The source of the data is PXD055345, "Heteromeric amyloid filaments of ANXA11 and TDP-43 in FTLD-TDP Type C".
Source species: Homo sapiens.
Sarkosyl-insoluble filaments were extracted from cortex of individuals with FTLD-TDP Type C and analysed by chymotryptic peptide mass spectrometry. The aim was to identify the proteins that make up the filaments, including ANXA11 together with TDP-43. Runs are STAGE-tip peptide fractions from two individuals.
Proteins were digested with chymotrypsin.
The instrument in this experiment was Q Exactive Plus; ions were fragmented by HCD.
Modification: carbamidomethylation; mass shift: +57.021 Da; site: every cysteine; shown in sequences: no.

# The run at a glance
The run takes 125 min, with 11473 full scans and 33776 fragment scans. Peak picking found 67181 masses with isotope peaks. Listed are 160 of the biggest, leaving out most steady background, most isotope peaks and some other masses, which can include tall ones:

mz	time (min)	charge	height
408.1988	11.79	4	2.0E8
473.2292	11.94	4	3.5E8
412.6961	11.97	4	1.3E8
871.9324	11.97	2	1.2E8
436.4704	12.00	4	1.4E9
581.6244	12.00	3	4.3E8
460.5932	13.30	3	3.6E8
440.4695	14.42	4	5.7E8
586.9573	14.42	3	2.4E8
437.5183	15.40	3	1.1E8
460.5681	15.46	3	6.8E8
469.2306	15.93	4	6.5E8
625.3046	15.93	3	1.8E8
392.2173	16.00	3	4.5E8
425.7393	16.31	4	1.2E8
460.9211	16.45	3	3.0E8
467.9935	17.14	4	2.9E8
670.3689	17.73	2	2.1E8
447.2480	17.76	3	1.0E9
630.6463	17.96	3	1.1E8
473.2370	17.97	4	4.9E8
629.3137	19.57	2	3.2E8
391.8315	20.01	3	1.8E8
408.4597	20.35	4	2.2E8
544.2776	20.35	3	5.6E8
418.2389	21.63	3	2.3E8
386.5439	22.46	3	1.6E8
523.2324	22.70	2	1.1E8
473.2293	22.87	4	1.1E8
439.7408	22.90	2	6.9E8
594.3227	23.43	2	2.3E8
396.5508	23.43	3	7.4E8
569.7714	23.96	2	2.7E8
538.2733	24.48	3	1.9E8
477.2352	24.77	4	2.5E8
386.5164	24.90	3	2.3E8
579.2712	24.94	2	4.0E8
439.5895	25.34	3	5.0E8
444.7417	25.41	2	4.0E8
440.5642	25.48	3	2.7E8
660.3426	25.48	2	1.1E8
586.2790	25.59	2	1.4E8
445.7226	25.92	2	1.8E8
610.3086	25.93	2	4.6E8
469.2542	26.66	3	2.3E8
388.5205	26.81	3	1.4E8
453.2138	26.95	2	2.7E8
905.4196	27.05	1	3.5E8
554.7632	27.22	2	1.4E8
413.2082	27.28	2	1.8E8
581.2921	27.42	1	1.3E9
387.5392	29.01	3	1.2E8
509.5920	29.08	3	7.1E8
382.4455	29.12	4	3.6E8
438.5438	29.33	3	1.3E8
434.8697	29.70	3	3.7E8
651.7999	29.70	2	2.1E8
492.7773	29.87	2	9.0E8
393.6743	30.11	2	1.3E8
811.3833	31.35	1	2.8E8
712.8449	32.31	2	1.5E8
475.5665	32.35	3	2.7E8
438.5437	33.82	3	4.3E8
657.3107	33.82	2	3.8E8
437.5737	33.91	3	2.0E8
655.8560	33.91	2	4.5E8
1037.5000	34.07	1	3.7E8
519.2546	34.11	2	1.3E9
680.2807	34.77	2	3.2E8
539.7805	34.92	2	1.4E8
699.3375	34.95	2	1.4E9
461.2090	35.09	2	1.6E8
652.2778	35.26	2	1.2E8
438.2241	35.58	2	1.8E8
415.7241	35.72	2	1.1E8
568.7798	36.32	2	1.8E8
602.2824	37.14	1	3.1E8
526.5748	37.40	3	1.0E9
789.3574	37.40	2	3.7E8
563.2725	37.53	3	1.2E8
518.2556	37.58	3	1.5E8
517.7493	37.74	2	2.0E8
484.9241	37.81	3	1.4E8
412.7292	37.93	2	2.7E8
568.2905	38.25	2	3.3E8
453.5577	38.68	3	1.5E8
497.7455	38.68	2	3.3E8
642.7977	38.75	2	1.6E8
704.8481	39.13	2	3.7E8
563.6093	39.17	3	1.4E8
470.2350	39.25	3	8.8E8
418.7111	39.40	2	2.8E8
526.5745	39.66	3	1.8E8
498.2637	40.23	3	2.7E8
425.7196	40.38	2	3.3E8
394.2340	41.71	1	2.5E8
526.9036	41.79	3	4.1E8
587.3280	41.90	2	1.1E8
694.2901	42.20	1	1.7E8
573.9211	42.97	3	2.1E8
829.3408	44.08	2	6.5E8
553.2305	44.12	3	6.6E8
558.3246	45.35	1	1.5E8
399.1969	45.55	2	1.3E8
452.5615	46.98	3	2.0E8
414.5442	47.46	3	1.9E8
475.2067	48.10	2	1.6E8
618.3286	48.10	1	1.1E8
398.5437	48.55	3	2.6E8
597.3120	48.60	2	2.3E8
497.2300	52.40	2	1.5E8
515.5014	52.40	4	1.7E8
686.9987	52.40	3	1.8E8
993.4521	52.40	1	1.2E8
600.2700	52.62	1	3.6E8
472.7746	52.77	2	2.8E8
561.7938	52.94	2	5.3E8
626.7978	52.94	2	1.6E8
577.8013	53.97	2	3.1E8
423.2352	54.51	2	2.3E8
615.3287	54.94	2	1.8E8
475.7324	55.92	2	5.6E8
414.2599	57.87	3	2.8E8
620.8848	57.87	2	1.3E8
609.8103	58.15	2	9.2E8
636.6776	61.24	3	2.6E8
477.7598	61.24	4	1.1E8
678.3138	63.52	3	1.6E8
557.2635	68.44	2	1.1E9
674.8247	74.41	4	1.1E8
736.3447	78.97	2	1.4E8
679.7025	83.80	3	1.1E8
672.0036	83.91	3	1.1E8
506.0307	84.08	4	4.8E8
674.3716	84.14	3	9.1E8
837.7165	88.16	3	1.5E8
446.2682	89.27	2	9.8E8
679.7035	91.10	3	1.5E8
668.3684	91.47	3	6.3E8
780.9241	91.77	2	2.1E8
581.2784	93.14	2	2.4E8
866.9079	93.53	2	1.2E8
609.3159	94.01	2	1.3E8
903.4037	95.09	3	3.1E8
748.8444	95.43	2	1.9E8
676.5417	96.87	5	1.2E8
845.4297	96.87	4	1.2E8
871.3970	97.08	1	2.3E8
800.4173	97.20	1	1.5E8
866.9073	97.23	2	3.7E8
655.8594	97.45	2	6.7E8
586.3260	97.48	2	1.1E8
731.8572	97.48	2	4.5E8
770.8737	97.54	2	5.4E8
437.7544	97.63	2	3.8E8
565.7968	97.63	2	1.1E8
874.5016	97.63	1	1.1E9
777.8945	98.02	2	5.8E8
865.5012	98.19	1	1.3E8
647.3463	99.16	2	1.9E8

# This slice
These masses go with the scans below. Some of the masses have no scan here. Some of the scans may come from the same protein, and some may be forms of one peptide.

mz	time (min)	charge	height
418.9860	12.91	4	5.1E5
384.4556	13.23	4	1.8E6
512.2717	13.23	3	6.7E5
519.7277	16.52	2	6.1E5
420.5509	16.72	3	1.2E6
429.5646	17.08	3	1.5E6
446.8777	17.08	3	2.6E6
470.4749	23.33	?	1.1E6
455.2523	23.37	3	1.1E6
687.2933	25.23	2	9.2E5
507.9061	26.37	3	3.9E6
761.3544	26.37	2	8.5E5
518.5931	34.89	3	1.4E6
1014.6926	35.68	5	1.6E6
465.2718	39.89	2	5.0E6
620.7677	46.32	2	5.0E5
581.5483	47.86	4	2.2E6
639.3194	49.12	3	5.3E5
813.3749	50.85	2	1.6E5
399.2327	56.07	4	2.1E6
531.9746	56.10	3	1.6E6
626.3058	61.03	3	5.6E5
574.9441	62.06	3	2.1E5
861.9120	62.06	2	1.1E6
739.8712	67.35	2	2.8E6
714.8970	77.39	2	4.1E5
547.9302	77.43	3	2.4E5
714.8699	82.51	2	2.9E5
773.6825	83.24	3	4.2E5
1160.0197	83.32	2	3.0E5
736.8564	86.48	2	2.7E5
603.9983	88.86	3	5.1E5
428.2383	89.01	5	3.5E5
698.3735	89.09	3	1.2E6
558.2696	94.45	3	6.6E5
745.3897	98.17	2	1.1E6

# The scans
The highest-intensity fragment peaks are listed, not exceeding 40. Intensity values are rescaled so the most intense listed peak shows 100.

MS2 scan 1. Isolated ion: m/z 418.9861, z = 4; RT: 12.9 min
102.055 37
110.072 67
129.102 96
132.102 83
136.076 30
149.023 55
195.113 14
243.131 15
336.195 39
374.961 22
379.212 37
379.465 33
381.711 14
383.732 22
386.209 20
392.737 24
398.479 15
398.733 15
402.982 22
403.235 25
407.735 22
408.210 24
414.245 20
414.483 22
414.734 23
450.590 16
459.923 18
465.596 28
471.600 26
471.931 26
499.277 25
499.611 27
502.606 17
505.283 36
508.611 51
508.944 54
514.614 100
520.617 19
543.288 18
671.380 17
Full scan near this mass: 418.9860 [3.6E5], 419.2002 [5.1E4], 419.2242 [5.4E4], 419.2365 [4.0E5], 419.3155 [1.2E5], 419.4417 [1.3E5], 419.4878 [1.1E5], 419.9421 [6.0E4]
Peak annotations: 514.614 [b(12)³⁺] | 132.102 [y(1)] | 336.195 [b(5)²⁺] | 102.055 [immonium E] | 379.212 [y(6)-H2O²⁺] | 471.931 [b(11)³⁺ iso1] | 471.600 [b(11)³⁺] | 392.737 [b(6)²⁺] | 414.734 [prec-NH3⁴⁺] | 414.483 [prec-H2O⁴⁺] | 383.732 [b(6)-H2O²⁺] | 414.245 [b(3)] | 543.288 [b(4)] | 671.380 [b(5)] | 243.131 [y(2)-H2O]
Potential peptides:
1. RKEEKLNKKEEEL: 99%
Protein: Gap junction alpha-1 protein (GJA1, P17302)

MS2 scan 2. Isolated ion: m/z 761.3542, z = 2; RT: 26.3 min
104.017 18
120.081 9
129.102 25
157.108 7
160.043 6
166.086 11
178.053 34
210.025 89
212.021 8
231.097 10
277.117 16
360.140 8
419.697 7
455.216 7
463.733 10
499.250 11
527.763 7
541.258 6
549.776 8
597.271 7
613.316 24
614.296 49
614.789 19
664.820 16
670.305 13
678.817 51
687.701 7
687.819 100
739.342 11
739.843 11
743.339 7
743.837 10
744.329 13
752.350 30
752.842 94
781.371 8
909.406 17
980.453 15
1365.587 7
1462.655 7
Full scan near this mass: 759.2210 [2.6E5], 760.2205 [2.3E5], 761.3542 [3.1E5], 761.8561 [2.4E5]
Peak annotations: 752.842 [prec-NH3²⁺] | 678.817 [b(13)²⁺] | 614.296 [b(12)²⁺] | 752.350 [prec-H2O²⁺] | 613.316 [b(5)] | 277.117 [y(2)-H2O] | 670.305 [b(13)-NH3²⁺] | 166.086 [y(1)] | 499.250 [b(10)²⁺] | 463.733 [b(9)²⁺] | 231.097 [int. TE] | 120.081 [immonium F] | 781.371 [b(7)-NH3] | 549.776 [b(11)²⁺] | 360.140 [int. TEE] | 419.697 [b(8)-NH3²⁺] | 455.216 [b(9)-NH3²⁺] | 541.258 [b(11)-NH3²⁺]
Potential peptides:
1. RGQRDNAGAATEEF: 99%
Protein: Fructose-bisphosphate aldolase C (ALDOC, P09972)

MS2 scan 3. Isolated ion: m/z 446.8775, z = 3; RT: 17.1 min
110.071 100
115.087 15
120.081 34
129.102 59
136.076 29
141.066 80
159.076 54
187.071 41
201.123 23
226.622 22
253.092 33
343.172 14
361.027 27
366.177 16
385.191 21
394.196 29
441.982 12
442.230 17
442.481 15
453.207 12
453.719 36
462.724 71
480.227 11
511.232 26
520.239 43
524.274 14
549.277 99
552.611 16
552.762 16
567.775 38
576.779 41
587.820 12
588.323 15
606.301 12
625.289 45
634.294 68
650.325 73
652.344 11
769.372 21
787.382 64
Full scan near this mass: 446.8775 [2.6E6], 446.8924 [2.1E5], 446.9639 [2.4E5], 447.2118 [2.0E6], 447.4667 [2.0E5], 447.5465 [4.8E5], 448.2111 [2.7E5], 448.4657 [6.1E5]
Peak annotations: 110.071 [immonium H] | 549.277 [y(4)] | 650.325 [y(5)] | 462.724 [y(7)²⁺] | 634.294 [y(10)²⁺] | 787.382 [y(6)] | 159.076 [a(2)] | 625.289 [y(10)-H2O²⁺] | 520.239 [y(8)²⁺] | 576.779 [y(9)²⁺] | 187.071 [b(2)] | 567.775 [y(9)-H2O²⁺] | 453.719 [y(7)-H2O²⁺] | 253.092 [int. DH] | 394.196 [y(6)²⁺] | 136.076 [immonium Y] | 511.232 [y(8)-H2O²⁺] | 769.372 [y(6)-H2O] | 385.191 [y(6)-H2O²⁺] | 366.177 [int. IDH]
Potential peptides:
1. ADIDHHTPRNY: 99%
Protein: Protein piccolo (PCLO, Q9Y6V0)

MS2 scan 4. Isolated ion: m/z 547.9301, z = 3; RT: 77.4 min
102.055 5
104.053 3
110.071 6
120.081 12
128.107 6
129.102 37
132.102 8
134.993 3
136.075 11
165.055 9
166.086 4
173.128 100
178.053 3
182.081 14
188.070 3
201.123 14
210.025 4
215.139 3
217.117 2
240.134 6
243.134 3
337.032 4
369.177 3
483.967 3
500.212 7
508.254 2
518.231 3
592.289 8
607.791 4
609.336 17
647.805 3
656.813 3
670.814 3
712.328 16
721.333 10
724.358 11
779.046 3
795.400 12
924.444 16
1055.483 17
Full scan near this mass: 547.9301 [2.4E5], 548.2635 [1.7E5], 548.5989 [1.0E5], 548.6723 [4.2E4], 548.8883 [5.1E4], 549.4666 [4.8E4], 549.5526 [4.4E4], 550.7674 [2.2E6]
Peak annotations: 173.128 [a(2)] | 609.336 [y(5)] | 1055.483 [y(9)] | 712.328 [y(12)-H2O²⁺] | 924.444 [y(8)] | 201.123 [b(2)] | 182.081 [y(1)] | 795.400 [y(7)] | 136.075 [immonium Y] | 724.358 [y(6)] | 721.333 [y(12)²⁺] | 592.289 [y(10)²⁺] | 102.055 [immonium E] | 518.231 [int. EEKM] | 656.813 [y(11)²⁺] | 647.805 [y(11)-H2O²⁺] | 215.139 [int. IE-CO] | 243.134 [int. IE] | 104.053 [immonium M]
Potential peptides:
1. SIEEKMEADARSIY: 99%
Protein: Polyadenylate-binding protein 2 (PABPN1, Q86U42) (or a close relative)

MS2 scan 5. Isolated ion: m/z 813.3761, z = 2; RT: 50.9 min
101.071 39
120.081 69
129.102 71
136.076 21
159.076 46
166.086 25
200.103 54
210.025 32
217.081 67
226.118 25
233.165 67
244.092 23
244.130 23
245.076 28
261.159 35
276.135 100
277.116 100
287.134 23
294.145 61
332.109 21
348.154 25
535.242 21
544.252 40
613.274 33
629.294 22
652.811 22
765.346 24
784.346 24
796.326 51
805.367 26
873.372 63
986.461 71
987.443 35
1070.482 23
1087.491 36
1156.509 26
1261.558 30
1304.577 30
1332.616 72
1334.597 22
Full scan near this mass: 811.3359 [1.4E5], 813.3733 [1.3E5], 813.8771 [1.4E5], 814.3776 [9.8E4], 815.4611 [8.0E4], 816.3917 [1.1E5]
Peak annotations: 276.135 [y(2)-H2O] | 277.116 [y(2)-NH3] | 1332.616 [b(12)] | 986.461 [b(8)] | 120.081 [immonium F] | 217.081 [b(2)] | 873.372 [b(7)] | 294.145 [y(2)] | 200.103 [int. AQ] | 159.076 [int. SA] | 544.252 [b(9)²⁺] | 101.071 [immonium Q] | 1087.491 [b(9)] | 1261.558 [b(11)] | 245.076 [int. ED] | 1156.509 [b(10)-H2O] | 166.086 [y(1)] | 348.154 [y(3)-NH3] | 1070.482 [b(9)-NH3] | 244.092 [int. DQ] | 287.134 [int. SAQ] | 629.294 [b(5)] | 535.242 [b(9)-H2O²⁺]
Potential peptides:
1. TDQQREDITSSAQF: 99%
Protein: Zinc finger RNA-binding protein (ZFR, Q96KR1)

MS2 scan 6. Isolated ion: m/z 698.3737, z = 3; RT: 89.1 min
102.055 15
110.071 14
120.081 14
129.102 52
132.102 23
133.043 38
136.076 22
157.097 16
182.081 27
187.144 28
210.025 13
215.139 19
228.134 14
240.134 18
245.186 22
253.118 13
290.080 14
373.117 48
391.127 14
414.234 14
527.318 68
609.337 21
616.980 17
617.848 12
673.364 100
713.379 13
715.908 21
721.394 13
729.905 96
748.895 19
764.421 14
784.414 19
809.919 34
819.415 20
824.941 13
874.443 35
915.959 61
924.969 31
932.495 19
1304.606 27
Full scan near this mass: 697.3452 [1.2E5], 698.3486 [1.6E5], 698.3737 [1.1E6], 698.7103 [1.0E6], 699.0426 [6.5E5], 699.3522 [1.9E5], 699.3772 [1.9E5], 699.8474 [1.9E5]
Peak annotations: 673.364 [b(12)²⁺] | 729.905 [b(13)²⁺] | 527.318 [b(5)] | 915.959 [b(16)-H2O²⁺] | 129.102 [a(2)] | 373.117 [int. CET-H2O] | 133.043 [immonium C(cam)] | 874.443 [b(15)²⁺] | 809.919 [b(14)²⁺] | 924.969 [b(16)²⁺] | 187.144 [int. TI-CO] | 132.102 [y(1)] | 245.186 [y(2)] | 609.337 [b(11)²⁺] | 215.139 [int. TI] | 157.097 [b(2)] | 102.055 [immonium E] | 414.234 [b(4)] | 290.080 [int. CE] | 110.071 [immonium H] | 391.127 [int. CET] | 721.394 [b(13)-NH3²⁺]
Potential peptides:
1. GVEKIPQSHIQQICETIL: 99%
Protein: Glutathione S-transferase LANCL1 (LANCL1, O43813)

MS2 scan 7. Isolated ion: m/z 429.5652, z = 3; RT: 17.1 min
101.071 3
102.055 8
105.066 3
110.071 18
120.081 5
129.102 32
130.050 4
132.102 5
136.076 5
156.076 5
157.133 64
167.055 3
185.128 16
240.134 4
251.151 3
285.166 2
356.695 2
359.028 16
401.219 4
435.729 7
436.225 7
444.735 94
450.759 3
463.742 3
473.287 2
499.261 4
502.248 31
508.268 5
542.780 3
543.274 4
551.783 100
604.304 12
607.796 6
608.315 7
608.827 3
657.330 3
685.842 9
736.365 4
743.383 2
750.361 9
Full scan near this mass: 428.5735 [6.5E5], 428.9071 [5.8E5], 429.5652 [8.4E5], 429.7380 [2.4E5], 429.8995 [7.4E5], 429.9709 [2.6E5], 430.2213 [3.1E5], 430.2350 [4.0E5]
Peak annotations: 551.783 [y(10)²⁺] | 444.735 [y(8)²⁺] | 157.133 [a(2)] | 502.248 [y(9)²⁺] | 185.128 [b(2)] | 604.304 [y(6)] | 435.729 [y(8)-H2O²⁺] | 436.225 [y(8)-NH3²⁺] | 543.274 [y(10)-NH3²⁺] | 499.261 [int. VDQR] | 542.780 [y(10)-H2O²⁺] | 101.071 [immonium Q] | 285.166 [int. QR] | 743.383 [y(7)-NH3]
Potential peptides:
1. AIVDQRPSSRAS: 90%
Protein: Gap junction alpha-1 protein (GJA1, P17302)

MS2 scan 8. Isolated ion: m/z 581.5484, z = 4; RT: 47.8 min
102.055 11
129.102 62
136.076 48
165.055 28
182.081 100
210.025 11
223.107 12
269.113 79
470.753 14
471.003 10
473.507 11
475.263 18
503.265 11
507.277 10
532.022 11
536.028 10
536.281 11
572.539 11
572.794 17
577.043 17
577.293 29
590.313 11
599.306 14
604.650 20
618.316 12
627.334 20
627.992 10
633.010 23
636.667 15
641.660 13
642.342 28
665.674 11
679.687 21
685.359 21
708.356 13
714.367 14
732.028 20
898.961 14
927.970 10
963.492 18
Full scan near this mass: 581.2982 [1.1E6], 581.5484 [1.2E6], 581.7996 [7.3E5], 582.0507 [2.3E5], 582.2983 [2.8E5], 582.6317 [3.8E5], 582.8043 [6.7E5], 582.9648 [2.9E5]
Peak annotations: 182.081 [y(1)] | 269.113 [y(2)] | 136.076 [immonium Y] | 577.293 [prec-NH3⁴⁺ iso1] | 642.342 [b(17)³⁺] | 685.359 [b(18)³⁺] | 604.650 [b(16)³⁺] | 732.028 [y(19)³⁺] | 577.043 [prec-NH3⁴⁺] | 714.367 [b(12)²⁺] | 708.356 [y(18)³⁺] | 102.055 [immonium E]
Potential peptides:
1. KAEDEVQRERVSAKNALESY picked at isotope +1: 90%
Protein: Heat shock 70 kDa protein 1A (HSPA1A, P0DMV8)

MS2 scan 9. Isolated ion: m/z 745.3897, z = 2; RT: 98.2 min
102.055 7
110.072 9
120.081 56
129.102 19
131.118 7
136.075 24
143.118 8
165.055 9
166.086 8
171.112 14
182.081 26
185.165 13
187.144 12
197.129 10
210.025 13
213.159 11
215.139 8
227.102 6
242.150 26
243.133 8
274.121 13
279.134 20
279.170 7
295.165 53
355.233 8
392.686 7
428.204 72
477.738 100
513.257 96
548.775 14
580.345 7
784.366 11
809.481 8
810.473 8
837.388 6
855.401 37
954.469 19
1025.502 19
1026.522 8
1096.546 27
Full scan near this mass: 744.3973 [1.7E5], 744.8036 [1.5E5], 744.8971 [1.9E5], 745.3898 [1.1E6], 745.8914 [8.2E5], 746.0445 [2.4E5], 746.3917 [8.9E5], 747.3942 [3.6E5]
Peak annotations: 295.165 [y(2)] | 855.401 [b(9)] | 1096.546 [b(12)] | 242.150 [int. AVA] | 182.081 [y(1)] | 136.075 [immonium Y] | 1025.502 [b(11)] | 954.469 [b(10)] | 274.121 [b(2)] | 784.366 [b(8)] | 355.233 [int. LAVA] | 837.388 [b(9)-H2O]
Potential peptides:
1. LCGDAGPLAVAAVLY: 99%
Protein: Glutathione S-transferase LANCL1 (LANCL1, O43813)

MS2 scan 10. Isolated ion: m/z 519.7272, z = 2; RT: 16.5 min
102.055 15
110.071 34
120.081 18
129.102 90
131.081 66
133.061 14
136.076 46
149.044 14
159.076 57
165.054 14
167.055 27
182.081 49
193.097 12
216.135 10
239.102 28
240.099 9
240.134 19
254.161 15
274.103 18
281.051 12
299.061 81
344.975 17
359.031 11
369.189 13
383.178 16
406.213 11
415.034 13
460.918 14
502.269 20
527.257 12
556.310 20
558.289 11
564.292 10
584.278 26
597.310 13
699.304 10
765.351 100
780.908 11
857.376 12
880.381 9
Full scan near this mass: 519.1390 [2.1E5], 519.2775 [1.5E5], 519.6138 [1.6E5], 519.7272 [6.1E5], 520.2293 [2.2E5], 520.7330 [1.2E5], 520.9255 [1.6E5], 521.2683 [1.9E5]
Peak annotations: 765.351 [y(7)] | 131.081 [a(2)] | 159.076 [b(2)] | 182.081 [y(1)] | 136.076 [immonium Y] | 239.102 [y(2)] | 584.278 [int. PRDGTG] | 274.103 [b(3)] | 383.178 [y(7)²⁺] | 254.161 [int. PR] | 369.189 [int. DPR] | 857.376 [b(9)] | 527.257 [b(5)] | 699.304 [b(7)] | 880.381 [y(8)]
Potential peptides:
1. SADPRDGTGY: 99%
Protein: Glutathione S-transferase LANCL1 (LANCL1, O43813)

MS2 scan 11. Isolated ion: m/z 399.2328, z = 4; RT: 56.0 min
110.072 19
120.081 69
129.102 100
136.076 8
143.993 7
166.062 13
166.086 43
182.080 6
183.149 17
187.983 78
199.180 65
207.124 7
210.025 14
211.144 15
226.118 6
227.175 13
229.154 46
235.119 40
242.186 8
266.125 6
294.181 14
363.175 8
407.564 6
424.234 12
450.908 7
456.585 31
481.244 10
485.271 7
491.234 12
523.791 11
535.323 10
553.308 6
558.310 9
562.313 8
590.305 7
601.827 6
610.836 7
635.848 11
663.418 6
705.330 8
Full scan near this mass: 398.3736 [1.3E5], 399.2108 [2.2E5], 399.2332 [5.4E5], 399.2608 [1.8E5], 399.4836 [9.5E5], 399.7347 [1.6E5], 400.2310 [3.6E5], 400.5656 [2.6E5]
Peak annotations: 120.081 [immonium F] | 199.180 [a(2)] | 166.086 [y(1)] | 456.585 [y(12)³⁺] | 110.072 [immonium H] | 294.181 [y(2)] | 227.175 [b(2)] | 491.234 [int. PHQQ] | 424.234 [y(11)³⁺] | 635.848 [y(11)²⁺] | 535.323 [y(5)] | 558.310 [y(10)-H2O²⁺] | 705.330 [int. PHQQVD] | 363.175 [int. PHQ] | 590.305 [int. PHQQV] | 663.418 [y(6)]
Potential peptides:
1. ILPHQQVDKGAIKF: 90%
Protein: Malignant T-cell-amplified sequence 1 (MCTS1, Q9ULC4) (or a close relative)

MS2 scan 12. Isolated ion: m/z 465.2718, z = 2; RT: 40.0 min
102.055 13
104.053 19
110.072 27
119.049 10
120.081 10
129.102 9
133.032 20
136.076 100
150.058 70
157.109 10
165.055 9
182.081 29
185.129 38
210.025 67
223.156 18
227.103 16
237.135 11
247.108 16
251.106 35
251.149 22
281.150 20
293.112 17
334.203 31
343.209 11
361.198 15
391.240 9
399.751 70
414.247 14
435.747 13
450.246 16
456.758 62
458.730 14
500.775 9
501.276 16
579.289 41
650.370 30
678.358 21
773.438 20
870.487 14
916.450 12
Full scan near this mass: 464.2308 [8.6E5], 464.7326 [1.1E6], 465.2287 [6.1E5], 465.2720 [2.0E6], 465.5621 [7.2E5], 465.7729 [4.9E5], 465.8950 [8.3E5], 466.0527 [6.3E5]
Peak annotations: 150.058 [y(1)] | 456.758 [prec-NH3²⁺] | 334.203 [b(6)²⁺] | 650.370 [b(6)-NH3] | 773.438 [y(7)] | 104.053 [immonium M] | 414.247 [b(4)]
Potential peptides:
1. RGLSPRLM: 99%
Protein: Mitochondrial carrier homolog 1 (MTCH1, Q9NZJ7)

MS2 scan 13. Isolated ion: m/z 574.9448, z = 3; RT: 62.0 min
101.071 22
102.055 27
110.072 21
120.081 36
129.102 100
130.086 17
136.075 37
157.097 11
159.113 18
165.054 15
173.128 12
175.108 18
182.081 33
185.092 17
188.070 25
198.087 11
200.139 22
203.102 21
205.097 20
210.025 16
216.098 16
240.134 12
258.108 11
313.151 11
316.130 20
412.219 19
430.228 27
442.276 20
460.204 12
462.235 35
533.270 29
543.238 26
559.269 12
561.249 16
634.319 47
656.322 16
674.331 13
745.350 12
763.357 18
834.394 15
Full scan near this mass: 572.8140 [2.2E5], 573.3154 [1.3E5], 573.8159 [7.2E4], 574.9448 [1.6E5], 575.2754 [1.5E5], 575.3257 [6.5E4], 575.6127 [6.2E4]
Peak annotations: 634.319 [y(5)] | 462.235 [y(3)] | 533.270 [y(4)] | 430.228 [int. TITN] | 102.055 [immonium E] | 543.238 [b(5)-H2O] | 101.071 [immonium Q] | 203.102 [b(2)] | 316.130 [y(2)-H2O] | 205.097 [y(1)] | 175.108 [a(2)] | 763.357 [y(6)] | 185.092 [b(2)-H2O] | 561.249 [b(5)] | 656.322 [b(6)-H2O] | 834.394 [y(7)] | 674.331 [b(6)] | 460.204 [b(4)] | 745.350 [y(6)-H2O] | 313.151 [b(3)-H2O]
Potential peptides:
1. TTQETITNAETAKEW: 99%
Protein: Glucose-6-phosphate isomerase (GPI, P06744)

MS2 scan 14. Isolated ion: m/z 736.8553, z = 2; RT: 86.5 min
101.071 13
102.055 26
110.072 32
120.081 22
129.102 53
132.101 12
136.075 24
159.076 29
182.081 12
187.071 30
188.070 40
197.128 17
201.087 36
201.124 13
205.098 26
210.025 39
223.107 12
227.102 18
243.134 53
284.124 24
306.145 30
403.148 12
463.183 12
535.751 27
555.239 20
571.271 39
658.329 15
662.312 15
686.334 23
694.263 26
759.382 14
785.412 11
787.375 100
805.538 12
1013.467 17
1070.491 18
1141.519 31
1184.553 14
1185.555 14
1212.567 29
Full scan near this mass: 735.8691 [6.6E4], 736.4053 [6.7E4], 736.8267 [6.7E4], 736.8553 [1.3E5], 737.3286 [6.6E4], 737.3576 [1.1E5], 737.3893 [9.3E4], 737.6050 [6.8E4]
Peak annotations: 787.375 [b(6)] | 243.134 [y(2)-H2O] | 571.271 [b(10)²⁺] | 1141.519 [b(10)] | 1212.567 [b(11)] | 535.751 [b(9)²⁺] | 102.055 [immonium E] | 284.124 [int. PEG] | 686.334 [y(7)] | 555.239 [int. PEGAAE] | 1070.491 [b(9)] | 1013.467 [b(8)] | 658.329 [b(5)] | 759.382 [a(6)] | 201.124 [a(2)] | 132.101 [y(1)]
Potential peptides:
1. DLRCLEPEGAAEL: 99%
Protein: Aminopeptidase B (RNPEP, Q9H4A4)

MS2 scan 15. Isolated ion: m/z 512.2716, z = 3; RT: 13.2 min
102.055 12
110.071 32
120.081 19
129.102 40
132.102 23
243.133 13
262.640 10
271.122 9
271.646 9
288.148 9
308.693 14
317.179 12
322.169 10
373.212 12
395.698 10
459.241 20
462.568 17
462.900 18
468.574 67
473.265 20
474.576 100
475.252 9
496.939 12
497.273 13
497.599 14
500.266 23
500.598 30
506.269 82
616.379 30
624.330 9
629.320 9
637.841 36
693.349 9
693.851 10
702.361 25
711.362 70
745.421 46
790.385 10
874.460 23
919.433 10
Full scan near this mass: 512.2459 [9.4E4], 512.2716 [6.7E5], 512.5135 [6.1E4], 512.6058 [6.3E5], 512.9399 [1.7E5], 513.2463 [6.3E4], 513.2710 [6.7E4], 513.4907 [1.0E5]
Peak annotations: 506.269 [prec-H2O³⁺] | 745.421 [y(6)] | 637.841 [b(11)²⁺] | 616.379 [y(5)] | 702.361 [b(12)²⁺] | 132.102 [y(1)] | 874.460 [y(7)] | 473.265 [b(4)] | 308.693 [y(5)²⁺] | 243.133 [y(2)-H2O] | 317.179 [a(3)] | 373.212 [y(6)²⁺] | 102.055 [immonium E] | 919.433 [b(8)] | 693.851 [b(12)-NH3²⁺] | 395.698 [b(7)²⁺] | 322.169 [b(6)-H2O²⁺] | 790.385 [b(7)] | 288.148 [b(2)] | 271.122 [b(2)-NH3] | 629.320 [b(11)-NH3²⁺] | 271.646 [b(5)-H2O²⁺] | 693.349 [b(12)-H2O²⁺] | 624.330 [y(11)²⁺]
Potential peptides:
1. MRGKSTEEARKEL: 99%
Protein: Glucose-6-phosphate isomerase (GPI, P06744)

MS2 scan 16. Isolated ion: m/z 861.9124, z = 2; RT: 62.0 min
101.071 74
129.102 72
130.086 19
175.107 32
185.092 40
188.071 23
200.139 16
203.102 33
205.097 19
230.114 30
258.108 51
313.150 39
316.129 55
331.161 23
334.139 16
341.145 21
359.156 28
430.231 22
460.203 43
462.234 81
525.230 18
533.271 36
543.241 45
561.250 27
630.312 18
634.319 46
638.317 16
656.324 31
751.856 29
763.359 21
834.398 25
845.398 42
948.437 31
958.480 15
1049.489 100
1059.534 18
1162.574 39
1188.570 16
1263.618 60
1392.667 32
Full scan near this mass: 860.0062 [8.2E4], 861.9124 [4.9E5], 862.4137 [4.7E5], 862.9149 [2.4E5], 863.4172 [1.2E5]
Same neutral mass as scan 13, in a different charge state and at about the same time. The peaks in common include scan 13's b(4), b(5), y(1), y(3), y(4), y(5), y(6) and y(7).
Peak annotations: 1049.489 [y(9)] | 462.234 [y(3)] | 101.071 [immonium Q] | 1263.618 [y(11)] | 316.129 [y(2)-H2O] | 258.108 [int. QE] | 634.319 [y(5)] | 543.241 [b(5)-H2O] | 460.203 [b(4)] | 185.092 [b(2)-H2O] | 313.150 [b(3)-H2O] | 1162.574 [y(10)] | 533.271 [y(4)] | 203.102 [b(2)] | 175.107 [a(2)] | 1392.667 [y(12)] | 948.437 [y(8)] | 656.324 [b(6)-H2O] | 230.114 [int. TQ] | 751.856 [y(13)-H2O²⁺] | 359.156 [int. TQE] | 561.250 [b(5)] | 834.398 [y(7)] | 331.161 [b(3)] | 430.231 [int. TITN] | 763.359 [y(6)] | 341.145 [int. TQE-H2O] | 205.097 [y(1)] | 200.139 [int. AK] | 334.139 [y(2)]
Potential peptides:
1. TTQETITNAETAKEW: 99%
Protein: Glucose-6-phosphate isomerase (GPI, P06744)

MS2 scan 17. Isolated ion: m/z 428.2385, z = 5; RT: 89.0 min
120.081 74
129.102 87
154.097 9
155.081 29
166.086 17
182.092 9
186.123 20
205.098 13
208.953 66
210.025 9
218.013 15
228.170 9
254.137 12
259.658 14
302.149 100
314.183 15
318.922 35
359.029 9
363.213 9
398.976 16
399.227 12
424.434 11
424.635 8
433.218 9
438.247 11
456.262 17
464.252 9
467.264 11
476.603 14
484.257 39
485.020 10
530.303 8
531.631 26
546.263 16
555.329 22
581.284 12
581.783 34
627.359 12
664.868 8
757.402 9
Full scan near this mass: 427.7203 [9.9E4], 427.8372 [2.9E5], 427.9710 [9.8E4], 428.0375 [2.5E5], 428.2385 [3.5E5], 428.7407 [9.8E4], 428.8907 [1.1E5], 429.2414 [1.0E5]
Peak annotations: 120.081 [immonium F] | 531.631 [y(13)³⁺] | 456.262 [b(5)] | 166.086 [y(1)] | 314.183 [y(5)²⁺] | 627.359 [y(5)] | 424.434 [prec-NH3⁵⁺] | 438.247 [b(5)-H2O] | 363.213 [int. PHK] | 182.092 [b(2)-H2O] | 530.303 [y(4)] | 424.635 [prec-NH3⁵⁺ iso1]
Potential peptides:
1. QAAGKSPEDLERLLPHKVF picked at isotope +2: 90%
Protein: Glucose-6-phosphate isomerase (GPI, P06744)

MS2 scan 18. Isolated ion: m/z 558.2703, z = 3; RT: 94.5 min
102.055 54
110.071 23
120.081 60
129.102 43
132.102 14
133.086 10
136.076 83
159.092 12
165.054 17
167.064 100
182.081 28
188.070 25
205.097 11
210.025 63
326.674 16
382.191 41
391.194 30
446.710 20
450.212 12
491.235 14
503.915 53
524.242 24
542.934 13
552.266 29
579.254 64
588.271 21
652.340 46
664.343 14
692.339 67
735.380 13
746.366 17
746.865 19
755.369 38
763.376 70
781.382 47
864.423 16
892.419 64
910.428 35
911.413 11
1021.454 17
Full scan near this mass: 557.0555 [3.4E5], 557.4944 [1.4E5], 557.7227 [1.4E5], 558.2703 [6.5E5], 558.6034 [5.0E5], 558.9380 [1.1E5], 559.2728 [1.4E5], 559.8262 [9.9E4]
Peak annotations: 136.076 [immonium Y] | 763.376 [y(8)] | 892.419 [y(9)] | 102.055 [immonium E] | 781.382 [b(7)] | 382.191 [b(7)-H2O²⁺] | 910.428 [b(8)] | 391.194 [b(7)²⁺] | 552.266 [prec-H2O³⁺] | 182.081 [y(1)] | 446.710 [b(8)-H2O²⁺] | 746.865 [b(15)²⁺ iso1] | 746.366 [b(15)²⁺] | 491.235 [b(9)²⁺]
Potential peptides:
1. QPQEAAREADAVAPGY: 60%
Protein: Golgi-associated kinase 1B (GASK1B, Q6UWH4), if the peptide is right

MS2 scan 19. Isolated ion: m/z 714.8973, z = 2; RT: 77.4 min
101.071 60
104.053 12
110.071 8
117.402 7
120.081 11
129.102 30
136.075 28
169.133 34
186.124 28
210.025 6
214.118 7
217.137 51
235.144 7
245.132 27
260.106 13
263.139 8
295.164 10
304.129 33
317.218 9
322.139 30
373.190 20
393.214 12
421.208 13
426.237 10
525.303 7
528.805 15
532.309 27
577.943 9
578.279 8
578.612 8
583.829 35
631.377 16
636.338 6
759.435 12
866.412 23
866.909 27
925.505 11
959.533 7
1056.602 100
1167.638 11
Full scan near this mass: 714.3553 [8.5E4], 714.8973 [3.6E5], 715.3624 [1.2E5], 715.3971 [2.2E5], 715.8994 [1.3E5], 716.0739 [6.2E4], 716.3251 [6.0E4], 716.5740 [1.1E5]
Peak annotations: 1056.602 [y(10)] | 101.071 [immonium Q] | 217.137 [a(2)] | 583.829 [y(11)-H2O²⁺] | 186.124 [int. GK] | 245.132 [b(2)] | 532.309 [y(5)] | 373.190 [b(3)] | 631.377 [y(6)] | 528.805 [y(10)²⁺] | 260.106 [int. MQ] | 104.053 [immonium M] | 759.435 [y(7)] | 1167.638 [y(11)-NH3] | 426.237 [int. QPSL] | 317.218 [y(3)] | 525.303 [int. PSLQV]
Potential peptides:
1. LMQPSLQVSQGKL: 99%
Protein: Glutathione S-transferase LANCL1 (LANCL1, O43813)

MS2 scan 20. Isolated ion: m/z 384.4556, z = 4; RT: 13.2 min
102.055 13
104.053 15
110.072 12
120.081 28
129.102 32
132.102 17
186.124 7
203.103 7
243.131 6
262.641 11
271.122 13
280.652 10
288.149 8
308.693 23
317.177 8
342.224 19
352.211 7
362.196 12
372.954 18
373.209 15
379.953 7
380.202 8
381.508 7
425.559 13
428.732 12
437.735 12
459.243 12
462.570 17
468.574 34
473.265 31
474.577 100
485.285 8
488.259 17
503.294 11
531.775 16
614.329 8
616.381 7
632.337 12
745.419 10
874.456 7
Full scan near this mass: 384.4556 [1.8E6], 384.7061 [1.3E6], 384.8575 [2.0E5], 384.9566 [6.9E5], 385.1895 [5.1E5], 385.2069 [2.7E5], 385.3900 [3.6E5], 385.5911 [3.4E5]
The same neutral mass as scan 15, in a different charge state and at about the same time. The peaks in common include that scan's b(2), b(4), y(1), y(5), y(5)²⁺, y(6) and y(7).
Peak annotations: 468.574 [b(12)³⁺] | 473.265 [b(4)] | 308.693 [y(5)²⁺] | 342.224 [int. RGK] | 488.259 [y(8)²⁺] | 132.102 [y(1)] | 531.775 [y(9)²⁺] | 104.053 [immonium M] | 271.122 [b(2)-NH3] | 102.055 [immonium E] | 425.559 [b(11)³⁺] | 428.732 [y(7)-H2O²⁺] | 437.735 [y(7)²⁺] | 745.419 [y(6)] | 280.652 [b(5)²⁺] | 317.177 [a(3)] | 380.202 [prec-NH3⁴⁺] | 288.149 [b(2)] | 485.285 [int. EARK] | 379.953 [prec-H2O⁴⁺] | 186.124 [int. GK] | 616.381 [y(5)] | 874.456 [y(7)] | 243.131 [y(2)-H2O]
Potential peptides:
1. MRGKSTEEARKEL: 99%
Protein: Glucose-6-phosphate isomerase (GPI, P06744)

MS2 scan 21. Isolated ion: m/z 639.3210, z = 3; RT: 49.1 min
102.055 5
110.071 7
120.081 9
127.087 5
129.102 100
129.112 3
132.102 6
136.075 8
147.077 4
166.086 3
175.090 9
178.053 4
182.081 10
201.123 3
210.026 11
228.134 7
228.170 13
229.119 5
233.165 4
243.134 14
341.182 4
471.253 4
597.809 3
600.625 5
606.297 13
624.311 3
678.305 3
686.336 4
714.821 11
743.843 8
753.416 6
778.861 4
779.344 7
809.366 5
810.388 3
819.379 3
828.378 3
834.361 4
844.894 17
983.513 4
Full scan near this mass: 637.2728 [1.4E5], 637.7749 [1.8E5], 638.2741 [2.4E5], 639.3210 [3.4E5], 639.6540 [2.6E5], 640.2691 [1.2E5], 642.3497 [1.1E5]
Peak annotations: 844.894 [y(15)²⁺] | 243.134 [y(2)-H2O] | 606.297 [y(16)³⁺] | 228.170 [b(2)] | 714.821 [b(13)²⁺] | 743.843 [y(13)²⁺] | 110.071 [immonium H] | 753.416 [y(6)] | 132.102 [y(1)] | 102.055 [immonium E] | 809.366 [y(14)²⁺] | 983.513 [y(8)] | 778.861 [b(14)²⁺] | 834.361 [b(8)] | 686.336 [y(12)²⁺]
Potential peptides:
1. VKAMDDSSVTEHQKVEL: 99%
Protein: Carnitine O-acetyltransferase (CRAT, P43155)

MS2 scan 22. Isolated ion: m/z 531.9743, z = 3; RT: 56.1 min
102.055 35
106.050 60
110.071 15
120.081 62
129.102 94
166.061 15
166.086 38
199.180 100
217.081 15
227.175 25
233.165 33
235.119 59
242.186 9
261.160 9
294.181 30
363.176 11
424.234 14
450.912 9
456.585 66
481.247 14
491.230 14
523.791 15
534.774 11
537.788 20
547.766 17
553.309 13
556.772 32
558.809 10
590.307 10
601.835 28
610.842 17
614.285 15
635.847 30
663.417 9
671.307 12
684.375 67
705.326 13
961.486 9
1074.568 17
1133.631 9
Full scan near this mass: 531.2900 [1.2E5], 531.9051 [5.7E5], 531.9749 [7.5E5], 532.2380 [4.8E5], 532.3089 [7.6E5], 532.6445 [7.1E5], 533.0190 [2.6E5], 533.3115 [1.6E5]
Same neutral mass as scan 11, at another charge and at about the same time. Shared peaks include scan 11's b(2), y(1), y(2), y(6), y(11)²⁺, y(11)³⁺ and y(12)³⁺.
Peak annotations: 199.180 [a(2)] | 684.375 [y(12)²⁺] | 456.585 [y(12)³⁺] | 120.081 [immonium F] | 166.086 [y(1)] | 294.181 [y(2)] | 635.847 [y(11)²⁺] | 227.175 [b(2)] | 110.071 [immonium H] | 424.234 [y(11)³⁺] | 705.326 [int. PHQQVD] | 363.176 [int. PHQ] | 558.809 [b(10)²⁺] | 590.307 [int. PHQQV] | 1133.631 [y(10)] | 663.417 [y(6)]
Potential peptides:
1. ILPHQQVDKGAIKF: 99%
Protein: Malignant T-cell-amplified sequence 1 (MCTS1, Q9ULC4) (or a close relative)

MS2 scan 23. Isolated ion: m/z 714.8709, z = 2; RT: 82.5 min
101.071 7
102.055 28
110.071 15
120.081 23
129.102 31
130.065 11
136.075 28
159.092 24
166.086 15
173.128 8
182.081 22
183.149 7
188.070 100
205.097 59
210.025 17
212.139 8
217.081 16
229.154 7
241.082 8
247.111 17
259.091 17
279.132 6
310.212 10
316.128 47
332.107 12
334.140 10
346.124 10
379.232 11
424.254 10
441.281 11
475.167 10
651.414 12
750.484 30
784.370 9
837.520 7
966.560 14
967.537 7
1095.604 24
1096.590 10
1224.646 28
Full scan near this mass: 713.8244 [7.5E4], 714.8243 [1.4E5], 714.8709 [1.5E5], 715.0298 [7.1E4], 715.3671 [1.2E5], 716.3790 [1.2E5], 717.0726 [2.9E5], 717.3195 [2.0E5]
Peak annotations: 205.097 [y(1)] | 316.128 [y(2)-H2O] | 750.484 [b(7)] | 1224.646 [b(11)] | 102.055 [immonium E] | 159.092 [immonium W] | 1095.604 [b(10)] | 966.560 [b(9)] | 651.414 [b(6)] | 441.281 [b(4)] | 310.212 [int. PIV] | 424.254 [b(4)-NH3] | 346.124 [int. SEE] | 334.140 [y(2)] | 475.167 [int. SEEE] | 101.071 [immonium Q] | 837.520 [b(8)]
Potential peptides:
1. KALQPIVSEEEW: 99%
Protein: Carnitine O-acetyltransferase (CRAT, P43155)

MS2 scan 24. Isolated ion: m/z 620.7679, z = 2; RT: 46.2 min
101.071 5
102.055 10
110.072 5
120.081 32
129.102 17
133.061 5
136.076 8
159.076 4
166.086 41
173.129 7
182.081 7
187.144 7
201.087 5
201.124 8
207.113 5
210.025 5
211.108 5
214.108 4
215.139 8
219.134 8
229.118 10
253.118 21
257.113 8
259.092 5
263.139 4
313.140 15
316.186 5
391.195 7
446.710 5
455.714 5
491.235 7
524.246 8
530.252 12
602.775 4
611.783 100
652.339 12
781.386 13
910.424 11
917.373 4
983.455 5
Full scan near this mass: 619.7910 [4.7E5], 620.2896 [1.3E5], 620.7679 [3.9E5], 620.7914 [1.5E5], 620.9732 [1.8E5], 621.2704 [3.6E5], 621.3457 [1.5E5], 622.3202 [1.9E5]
Peak annotations: 166.086 [y(1)] | 120.081 [immonium F] | 253.118 [y(2)] | 530.252 [b(6)] | 102.055 [immonium E] | 201.124 [b(2)] | 173.129 [a(2)] | 101.071 [immonium Q]
Potential peptides:
1. LSGGQSEEEASF: 90%
Protein: Fructose-bisphosphate aldolase C (ALDOC, P09972)

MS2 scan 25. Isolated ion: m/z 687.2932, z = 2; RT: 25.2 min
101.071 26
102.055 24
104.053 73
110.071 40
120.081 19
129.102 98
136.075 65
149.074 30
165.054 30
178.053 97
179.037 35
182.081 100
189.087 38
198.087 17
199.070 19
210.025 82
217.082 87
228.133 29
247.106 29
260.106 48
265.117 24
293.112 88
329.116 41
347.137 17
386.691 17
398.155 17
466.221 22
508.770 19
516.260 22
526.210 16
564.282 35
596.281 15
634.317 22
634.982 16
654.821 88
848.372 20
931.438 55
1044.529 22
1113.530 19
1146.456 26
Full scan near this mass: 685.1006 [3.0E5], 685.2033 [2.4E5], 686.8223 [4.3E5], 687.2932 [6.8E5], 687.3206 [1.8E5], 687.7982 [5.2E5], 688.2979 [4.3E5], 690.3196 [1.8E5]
Peak annotations: 182.081 [y(1)] | 293.112 [y(2)-H2O] | 104.053 [immonium M] | 136.075 [immonium Y] | 228.133 [b(2)] | 1146.456 [y(9)] | 101.071 [immonium Q] | 102.055 [immonium E] | 516.260 [b(4)] | 848.372 [b(7)] | 398.155 [y(3)] | 347.137 [int. SMQ] | 526.210 [y(4)]
Potential peptides:
1. INKCNSMQSEY: 99%
Protein: Syntaxin-4 (STX4, Q12846)

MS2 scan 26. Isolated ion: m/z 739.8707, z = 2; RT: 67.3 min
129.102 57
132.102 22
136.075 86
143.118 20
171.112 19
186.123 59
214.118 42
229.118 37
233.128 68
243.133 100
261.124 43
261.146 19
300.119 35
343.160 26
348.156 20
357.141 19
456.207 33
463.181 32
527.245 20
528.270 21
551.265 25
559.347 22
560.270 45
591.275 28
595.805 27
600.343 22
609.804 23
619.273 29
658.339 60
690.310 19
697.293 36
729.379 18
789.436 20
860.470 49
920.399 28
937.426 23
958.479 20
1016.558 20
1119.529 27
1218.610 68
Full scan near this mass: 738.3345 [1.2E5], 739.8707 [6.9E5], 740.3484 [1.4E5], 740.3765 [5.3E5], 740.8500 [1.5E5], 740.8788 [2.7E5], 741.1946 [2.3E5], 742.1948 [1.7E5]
Peak annotations: 243.133 [y(2)-H2O] | 136.075 [immonium Y] | 1218.610 [b(12)] | 233.128 [a(2)] | 658.339 [y(13)²⁺] | 860.470 [y(8)] | 560.270 [b(11)²⁺] | 261.124 [b(2)] | 229.118 [int. VE] | 300.119 [int. PSD] | 456.207 [int. PSDGV] | 463.181 [b(4)] | 619.273 [b(6)] | 591.275 [a(6)] | 920.399 [b(9)] | 1119.529 [b(11)] | 343.160 [int. DGVA] | 551.265 [b(11)-H2O²⁺] | 609.804 [b(12)²⁺] | 132.102 [y(1)] | 559.347 [y(5)] | 527.245 [int. PSDGVA] | 789.436 [y(7)] | 1016.558 [y(10)] | 348.156 [b(3)] | 143.118 [int. VA-CO] | 171.112 [int. VA] | 690.310 [b(7)] | 261.146 [y(2)] | 357.141 [int. PSDG]
Potential peptides:
1. YPSDGVATEKAVEL: 99%
Protein: Transketolase (TKT, P29401)

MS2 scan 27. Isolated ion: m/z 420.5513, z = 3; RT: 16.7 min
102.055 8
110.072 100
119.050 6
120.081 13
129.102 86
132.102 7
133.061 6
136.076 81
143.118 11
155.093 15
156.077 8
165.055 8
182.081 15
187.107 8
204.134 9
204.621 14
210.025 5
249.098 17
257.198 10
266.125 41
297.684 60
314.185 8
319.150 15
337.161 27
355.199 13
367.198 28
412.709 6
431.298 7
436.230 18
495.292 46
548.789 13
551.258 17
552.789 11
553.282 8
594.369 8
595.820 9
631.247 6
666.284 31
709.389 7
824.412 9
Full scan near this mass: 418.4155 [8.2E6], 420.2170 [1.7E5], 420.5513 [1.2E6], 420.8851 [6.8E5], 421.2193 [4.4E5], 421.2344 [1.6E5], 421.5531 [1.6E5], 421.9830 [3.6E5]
Peak annotations: 110.072 [immonium H] | 136.076 [immonium Y] | 297.684 [y(5)²⁺] | 495.292 [y(4)] | 266.125 [b(2)] | 666.284 [b(6)] | 367.198 [y(3)] | 337.161 [b(3)] | 436.230 [b(4)] | 249.098 [b(2)-NH3] | 551.258 [b(5)] | 319.150 [b(3)-H2O] | 182.081 [y(1)] | 355.199 [y(6)²⁺] | 552.789 [y(10)-H2O²⁺] | 257.198 [int. KK] | 824.412 [y(7)] | 553.282 [y(10)-NH3²⁺] | 709.389 [y(6)] | 412.709 [y(7)²⁺]
Potential peptides:
1. HQAVDDVKKGY: 99%
Protein: Sorting nexin-27 (SNX27, Q96L92)

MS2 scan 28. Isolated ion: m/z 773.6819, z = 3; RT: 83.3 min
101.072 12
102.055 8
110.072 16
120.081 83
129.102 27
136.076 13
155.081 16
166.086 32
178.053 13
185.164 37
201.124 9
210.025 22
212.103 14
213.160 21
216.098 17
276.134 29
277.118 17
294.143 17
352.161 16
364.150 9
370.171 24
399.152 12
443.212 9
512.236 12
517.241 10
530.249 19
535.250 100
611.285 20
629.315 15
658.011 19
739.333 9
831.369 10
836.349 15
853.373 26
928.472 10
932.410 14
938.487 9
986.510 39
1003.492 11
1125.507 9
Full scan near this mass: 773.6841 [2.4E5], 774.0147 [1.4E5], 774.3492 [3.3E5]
Peak annotations: 535.250 [y(5)] | 120.081 [immonium F] | 185.164 [a(2)] | 166.086 [y(1)] | 276.134 [y(2)-H2O] | 370.171 [int. PGSQ] | 213.160 [b(2)] | 530.249 [b(5)] | 294.143 [y(2)] | 277.118 [y(2)-NH3] | 216.098 [int. SQ] | 155.081 [int. PG] | 629.315 [b(6)] | 932.410 [b(9)] | 212.103 [int. NP] | 512.236 [b(5)-H2O] | 101.072 [immonium Q] | 517.241 [y(5)-H2O] | 831.369 [b(8)] | 364.150 [y(3)-NH3] | 443.212 [b(4)] | 1125.507 [b(12)-H2O]
Potential peptides:
1. LVDDSVSDTPGGLGNDQNPGSQF: 90%
Protein: Mitochondrial carrier homolog 1 (MTCH1, Q9NZJ7)

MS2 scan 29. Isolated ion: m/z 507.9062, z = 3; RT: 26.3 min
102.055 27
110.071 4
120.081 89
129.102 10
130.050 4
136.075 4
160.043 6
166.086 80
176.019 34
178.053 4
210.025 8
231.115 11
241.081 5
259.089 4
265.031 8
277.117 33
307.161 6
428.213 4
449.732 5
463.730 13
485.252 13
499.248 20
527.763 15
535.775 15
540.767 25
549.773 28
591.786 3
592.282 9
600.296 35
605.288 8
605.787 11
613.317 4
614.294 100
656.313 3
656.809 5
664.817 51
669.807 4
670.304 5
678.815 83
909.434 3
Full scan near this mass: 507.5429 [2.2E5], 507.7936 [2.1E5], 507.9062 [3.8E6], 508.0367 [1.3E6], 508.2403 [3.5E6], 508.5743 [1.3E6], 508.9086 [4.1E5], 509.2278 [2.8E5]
The same neutral mass as scan 2, in a different charge state and at about the same time. The peaks in common include scan 2's b(5), b(9)²⁺, b(10)²⁺, b(11)²⁺, b(12)²⁺, b(13)²⁺ and y(1).
Peak annotations: 614.294 [b(12)²⁺] | 120.081 [immonium F] | 678.815 [b(13)²⁺] | 166.086 [y(1)] | 277.117 [y(2)-H2O] | 549.773 [b(11)²⁺] | 102.055 [immonium E] | 540.767 [b(11)-H2O²⁺] | 499.248 [b(10)²⁺] | 463.730 [b(9)²⁺] | 605.787 [b(12)-H2O²⁺ iso1] | 605.288 [b(12)-H2O²⁺] | 307.161 [b(5)²⁺] | 670.304 [b(13)-NH3²⁺] | 669.807 [b(13)-H2O²⁺] | 613.317 [b(5)] | 428.213 [b(8)²⁺] | 909.434 [b(9)-NH3]
Potential peptides:
1. RGQRDNAGAATEEF: 99%
Protein: Fructose-bisphosphate aldolase C (ALDOC, P09972)

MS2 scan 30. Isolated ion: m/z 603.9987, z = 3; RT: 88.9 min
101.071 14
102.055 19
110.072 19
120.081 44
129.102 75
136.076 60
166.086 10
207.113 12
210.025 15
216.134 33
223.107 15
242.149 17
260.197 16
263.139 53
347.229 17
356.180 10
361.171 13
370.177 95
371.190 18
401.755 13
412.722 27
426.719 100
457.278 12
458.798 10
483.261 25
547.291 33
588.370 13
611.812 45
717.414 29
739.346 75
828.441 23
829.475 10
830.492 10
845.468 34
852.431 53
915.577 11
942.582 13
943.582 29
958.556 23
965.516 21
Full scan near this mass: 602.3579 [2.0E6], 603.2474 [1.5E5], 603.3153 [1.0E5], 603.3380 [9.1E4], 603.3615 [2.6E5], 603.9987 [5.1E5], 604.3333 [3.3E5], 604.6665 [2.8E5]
Peak annotations: 426.719 [b(7)²⁺] | 370.177 [b(6)²⁺] | 739.346 [b(6)] | 852.431 [b(7)] | 611.812 [b(10)²⁺] | 845.468 [y(7)] | 216.134 [int. SK] | 547.291 [b(9)²⁺] | 717.414 [y(6)] | 483.261 [b(8)²⁺] | 958.556 [y(8)] | 828.441 [y(7)-NH3] | 965.516 [b(8)] | 110.072 [immonium H] | 102.055 [immonium E] | 371.190 [int. LQE] | 242.149 [int. LQ] | 347.229 [y(3)] | 260.197 [y(2)] | 101.071 [immonium Q] | 588.370 [y(5)] | 361.171 [b(6)-H2O²⁺] | 457.278 [y(4)-H2O]
Potential peptides:
1. HRQSTEILQELQSKL: 99%
Protein: Endophilin-A3 (SH3GL3, Q99963)

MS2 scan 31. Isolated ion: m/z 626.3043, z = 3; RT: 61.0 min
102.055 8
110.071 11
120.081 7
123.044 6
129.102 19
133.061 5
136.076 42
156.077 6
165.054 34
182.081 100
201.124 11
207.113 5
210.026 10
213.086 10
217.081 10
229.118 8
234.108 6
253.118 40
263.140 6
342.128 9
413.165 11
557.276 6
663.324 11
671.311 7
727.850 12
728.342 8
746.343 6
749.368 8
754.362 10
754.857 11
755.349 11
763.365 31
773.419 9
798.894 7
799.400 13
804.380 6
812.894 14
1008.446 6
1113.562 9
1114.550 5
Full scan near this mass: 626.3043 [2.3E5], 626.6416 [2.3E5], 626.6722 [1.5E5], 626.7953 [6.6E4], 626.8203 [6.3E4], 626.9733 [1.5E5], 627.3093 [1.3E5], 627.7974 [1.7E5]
Peak annotations: 182.081 [y(1)] | 136.076 [immonium Y] | 253.118 [y(2)] | 763.365 [b(14)²⁺] | 812.894 [b(15)²⁺] | 799.400 [b(7)] | 727.850 [b(13)²⁺] | 754.857 [b(14)-NH3²⁺] | 413.165 [int. PDEA] | 201.124 [int. SI] | 663.324 [b(12)²⁺] | 213.086 [int. PD] | 754.362 [b(14)-H2O²⁺] | 342.128 [int. PDE] | 1113.562 [b(10)] | 102.055 [immonium E] | 229.118 [int. DL] | 671.311 [b(6)] | 804.380 [b(15)-NH3²⁺] | 746.343 [y(7)-H2O] | 156.077 [b(3)-H2O²⁺]
Potential peptides:
1. N[Deamidated]GRDLNKSINPDEAVAY: 85%
2. NGRDLN[Deamidated]KSINPDEAVAY: 10%
The site of the modification is ambiguous.
Protein: Heat shock 70 kDa protein 1A (HSPA1A, P0DMV8) (or a close relative)

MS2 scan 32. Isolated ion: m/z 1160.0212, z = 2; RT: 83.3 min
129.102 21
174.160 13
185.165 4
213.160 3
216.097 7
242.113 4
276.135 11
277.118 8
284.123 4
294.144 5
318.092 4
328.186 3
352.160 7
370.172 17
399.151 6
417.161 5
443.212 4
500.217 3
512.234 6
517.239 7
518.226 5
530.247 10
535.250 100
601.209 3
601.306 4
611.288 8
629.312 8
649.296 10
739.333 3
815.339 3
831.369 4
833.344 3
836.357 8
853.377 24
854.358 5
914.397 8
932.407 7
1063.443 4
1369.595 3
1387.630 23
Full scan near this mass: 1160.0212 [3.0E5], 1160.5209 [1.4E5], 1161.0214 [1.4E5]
Same neutral mass as scan 28, in a different charge state and at about the same time. The peaks in common include scan 28's b(2), b(4), b(5), b(6), b(8), y(2) and y(5).
Peak annotations: 535.250 [y(5)] | 1387.630 [y(14)] | 370.172 [int. PGSQ] | 276.135 [y(2)-H2O] | 530.247 [b(5)] | 649.296 [y(6)] | 277.118 [y(2)-NH3] | 629.312 [b(6)] | 216.097 [int. SQ] | 517.239 [y(5)-H2O] | 512.234 [b(5)-H2O] | 294.144 [y(2)] | 417.161 [int. VDDS] | 518.226 [y(5)-NH3] | 242.113 [int. PGS] | 318.092 [int. DDS] | 831.369 [b(8)] | 185.165 [a(2)] | 443.212 [b(4)] | 1063.443 [y(10)] | 213.160 [b(2)] | 328.186 [b(3)]
Potential peptides:
1. LVDDSVSDTPGGLGNDQNPGSQF: 99%
Protein: Mitochondrial carrier homolog 1 (MTCH1, Q9NZJ7)

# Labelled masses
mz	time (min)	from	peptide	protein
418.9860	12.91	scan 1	RKEEKLNKKEEEL	GJA1
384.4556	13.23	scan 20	MRGKSTEEARKEL	GPI
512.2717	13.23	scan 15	MRGKSTEEARKEL	GPI
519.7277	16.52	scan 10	SADPRDGTGY	LANCL1
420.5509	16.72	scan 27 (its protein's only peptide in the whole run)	HQAVDDVKKGY	SNX27 (rests on one peptide)
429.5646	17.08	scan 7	AIVDQRPSSRAS	GJA1
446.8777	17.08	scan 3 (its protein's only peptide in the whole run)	ADIDHHTPRNY	PCLO (rests on one peptide)
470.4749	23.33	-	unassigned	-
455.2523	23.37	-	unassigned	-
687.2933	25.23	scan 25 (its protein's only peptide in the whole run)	INKCNSMQSEY	STX4 (rests on one peptide)
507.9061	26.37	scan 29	RGQRDNAGAATEEF	ALDOC
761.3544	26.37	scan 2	RGQRDNAGAATEEF	ALDOC
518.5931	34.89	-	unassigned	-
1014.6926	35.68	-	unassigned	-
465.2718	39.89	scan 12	RGLSPRLM	MTCH1
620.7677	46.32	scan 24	LSGGQSEEEASF	ALDOC
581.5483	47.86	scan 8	KAEDEVQRERVSAKNALESY picked at isotope +1	HSPA1A
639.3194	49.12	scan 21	VKAMDDSSVTEHQKVEL	CRAT
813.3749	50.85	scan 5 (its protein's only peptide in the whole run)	TDQQREDITSSAQF	ZFR (rests on one peptide)
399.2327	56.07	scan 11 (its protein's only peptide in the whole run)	ILPHQQVDKGAIKF	MCTS1 (or a close relative) (rests on one peptide)
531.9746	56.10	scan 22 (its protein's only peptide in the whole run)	ILPHQQVDKGAIKF	MCTS1 (or a close relative) (rests on one peptide)
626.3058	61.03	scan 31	N[Deamidated]GRDLNKSINPDEAVAY (site uncertain)	HSPA1A (or a close relative)
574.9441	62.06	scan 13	TTQETITNAETAKEW	GPI
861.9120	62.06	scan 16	TTQETITNAETAKEW	GPI
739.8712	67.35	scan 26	YPSDGVATEKAVEL	TKT
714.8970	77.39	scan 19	LMQPSLQVSQGKL	LANCL1
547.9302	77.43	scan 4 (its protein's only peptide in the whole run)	SIEEKMEADARSIY	PABPN1 (or a close relative) (rests on one peptide)
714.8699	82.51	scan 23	KALQPIVSEEEW	CRAT
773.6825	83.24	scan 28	LVDDSVSDTPGGLGNDQNPGSQF	MTCH1
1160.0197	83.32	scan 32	LVDDSVSDTPGGLGNDQNPGSQF	MTCH1
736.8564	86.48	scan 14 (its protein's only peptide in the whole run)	DLRCLEPEGAAEL	RNPEP (rests on one peptide)
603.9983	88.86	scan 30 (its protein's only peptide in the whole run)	HRQSTEILQELQSKL	SH3GL3 (rests on one peptide)
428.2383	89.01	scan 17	QAAGKSPEDLERLLPHKVF picked at isotope +2	GPI
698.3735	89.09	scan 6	GVEKIPQSHIQQICETIL	LANCL1
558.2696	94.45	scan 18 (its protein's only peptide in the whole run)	QPQEAAREADAVAPGY (uncertain)	GASK1B, if the peptide is right (rests on one peptide)
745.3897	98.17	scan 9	LCGDAGPLAVAAVLY	LANCL1

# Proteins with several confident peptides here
- Scans 1 and 7: 2 peptides of Gap junction alpha-1 protein (GJA1, P17302). These scans cover residues 101-113 and 357-368 of its 382 residues.
- Scans 2, 24 and 29: 2 peptides of Fructose-bisphosphate aldolase C (ALDOC, P09972). These scans cover residues 271-282 and 315-328 of its 364 residues.
- Scans 6, 9, 10 and 19: 4 peptides of Glutathione S-transferase LANCL1 (LANCL1, O43813). These scans cover residues 53-62, 107-121, 170-187 and 228-240 of its 399 residues.
- Scans 8 and 31: 2 peptides of Heat shock 70 kDa protein 1A (HSPA1A, P0DMV8). These scans cover residues 355-371 and 526-545 of its 641 residues. 1 of the peptides could also come from a close relative.
- Scans 12, 28 and 32: 2 peptides of Mitochondrial carrier homolog 1 (MTCH1, Q9NZJ7). These scans cover residues 150-157 and 281-303 of its 389 residues.
- Scans 13, 15, 16, 17 and 20: 3 peptides of Glucose-6-phosphate isomerase (GPI, P06744). These scans cover residues 214-228 and 437-468 of its 558 residues.
- Scans 21 and 23: 2 peptides of Carnitine O-acetyltransferase (CRAT, P43155). These scans cover residues 52-63 and 479-495 of its 626 residues.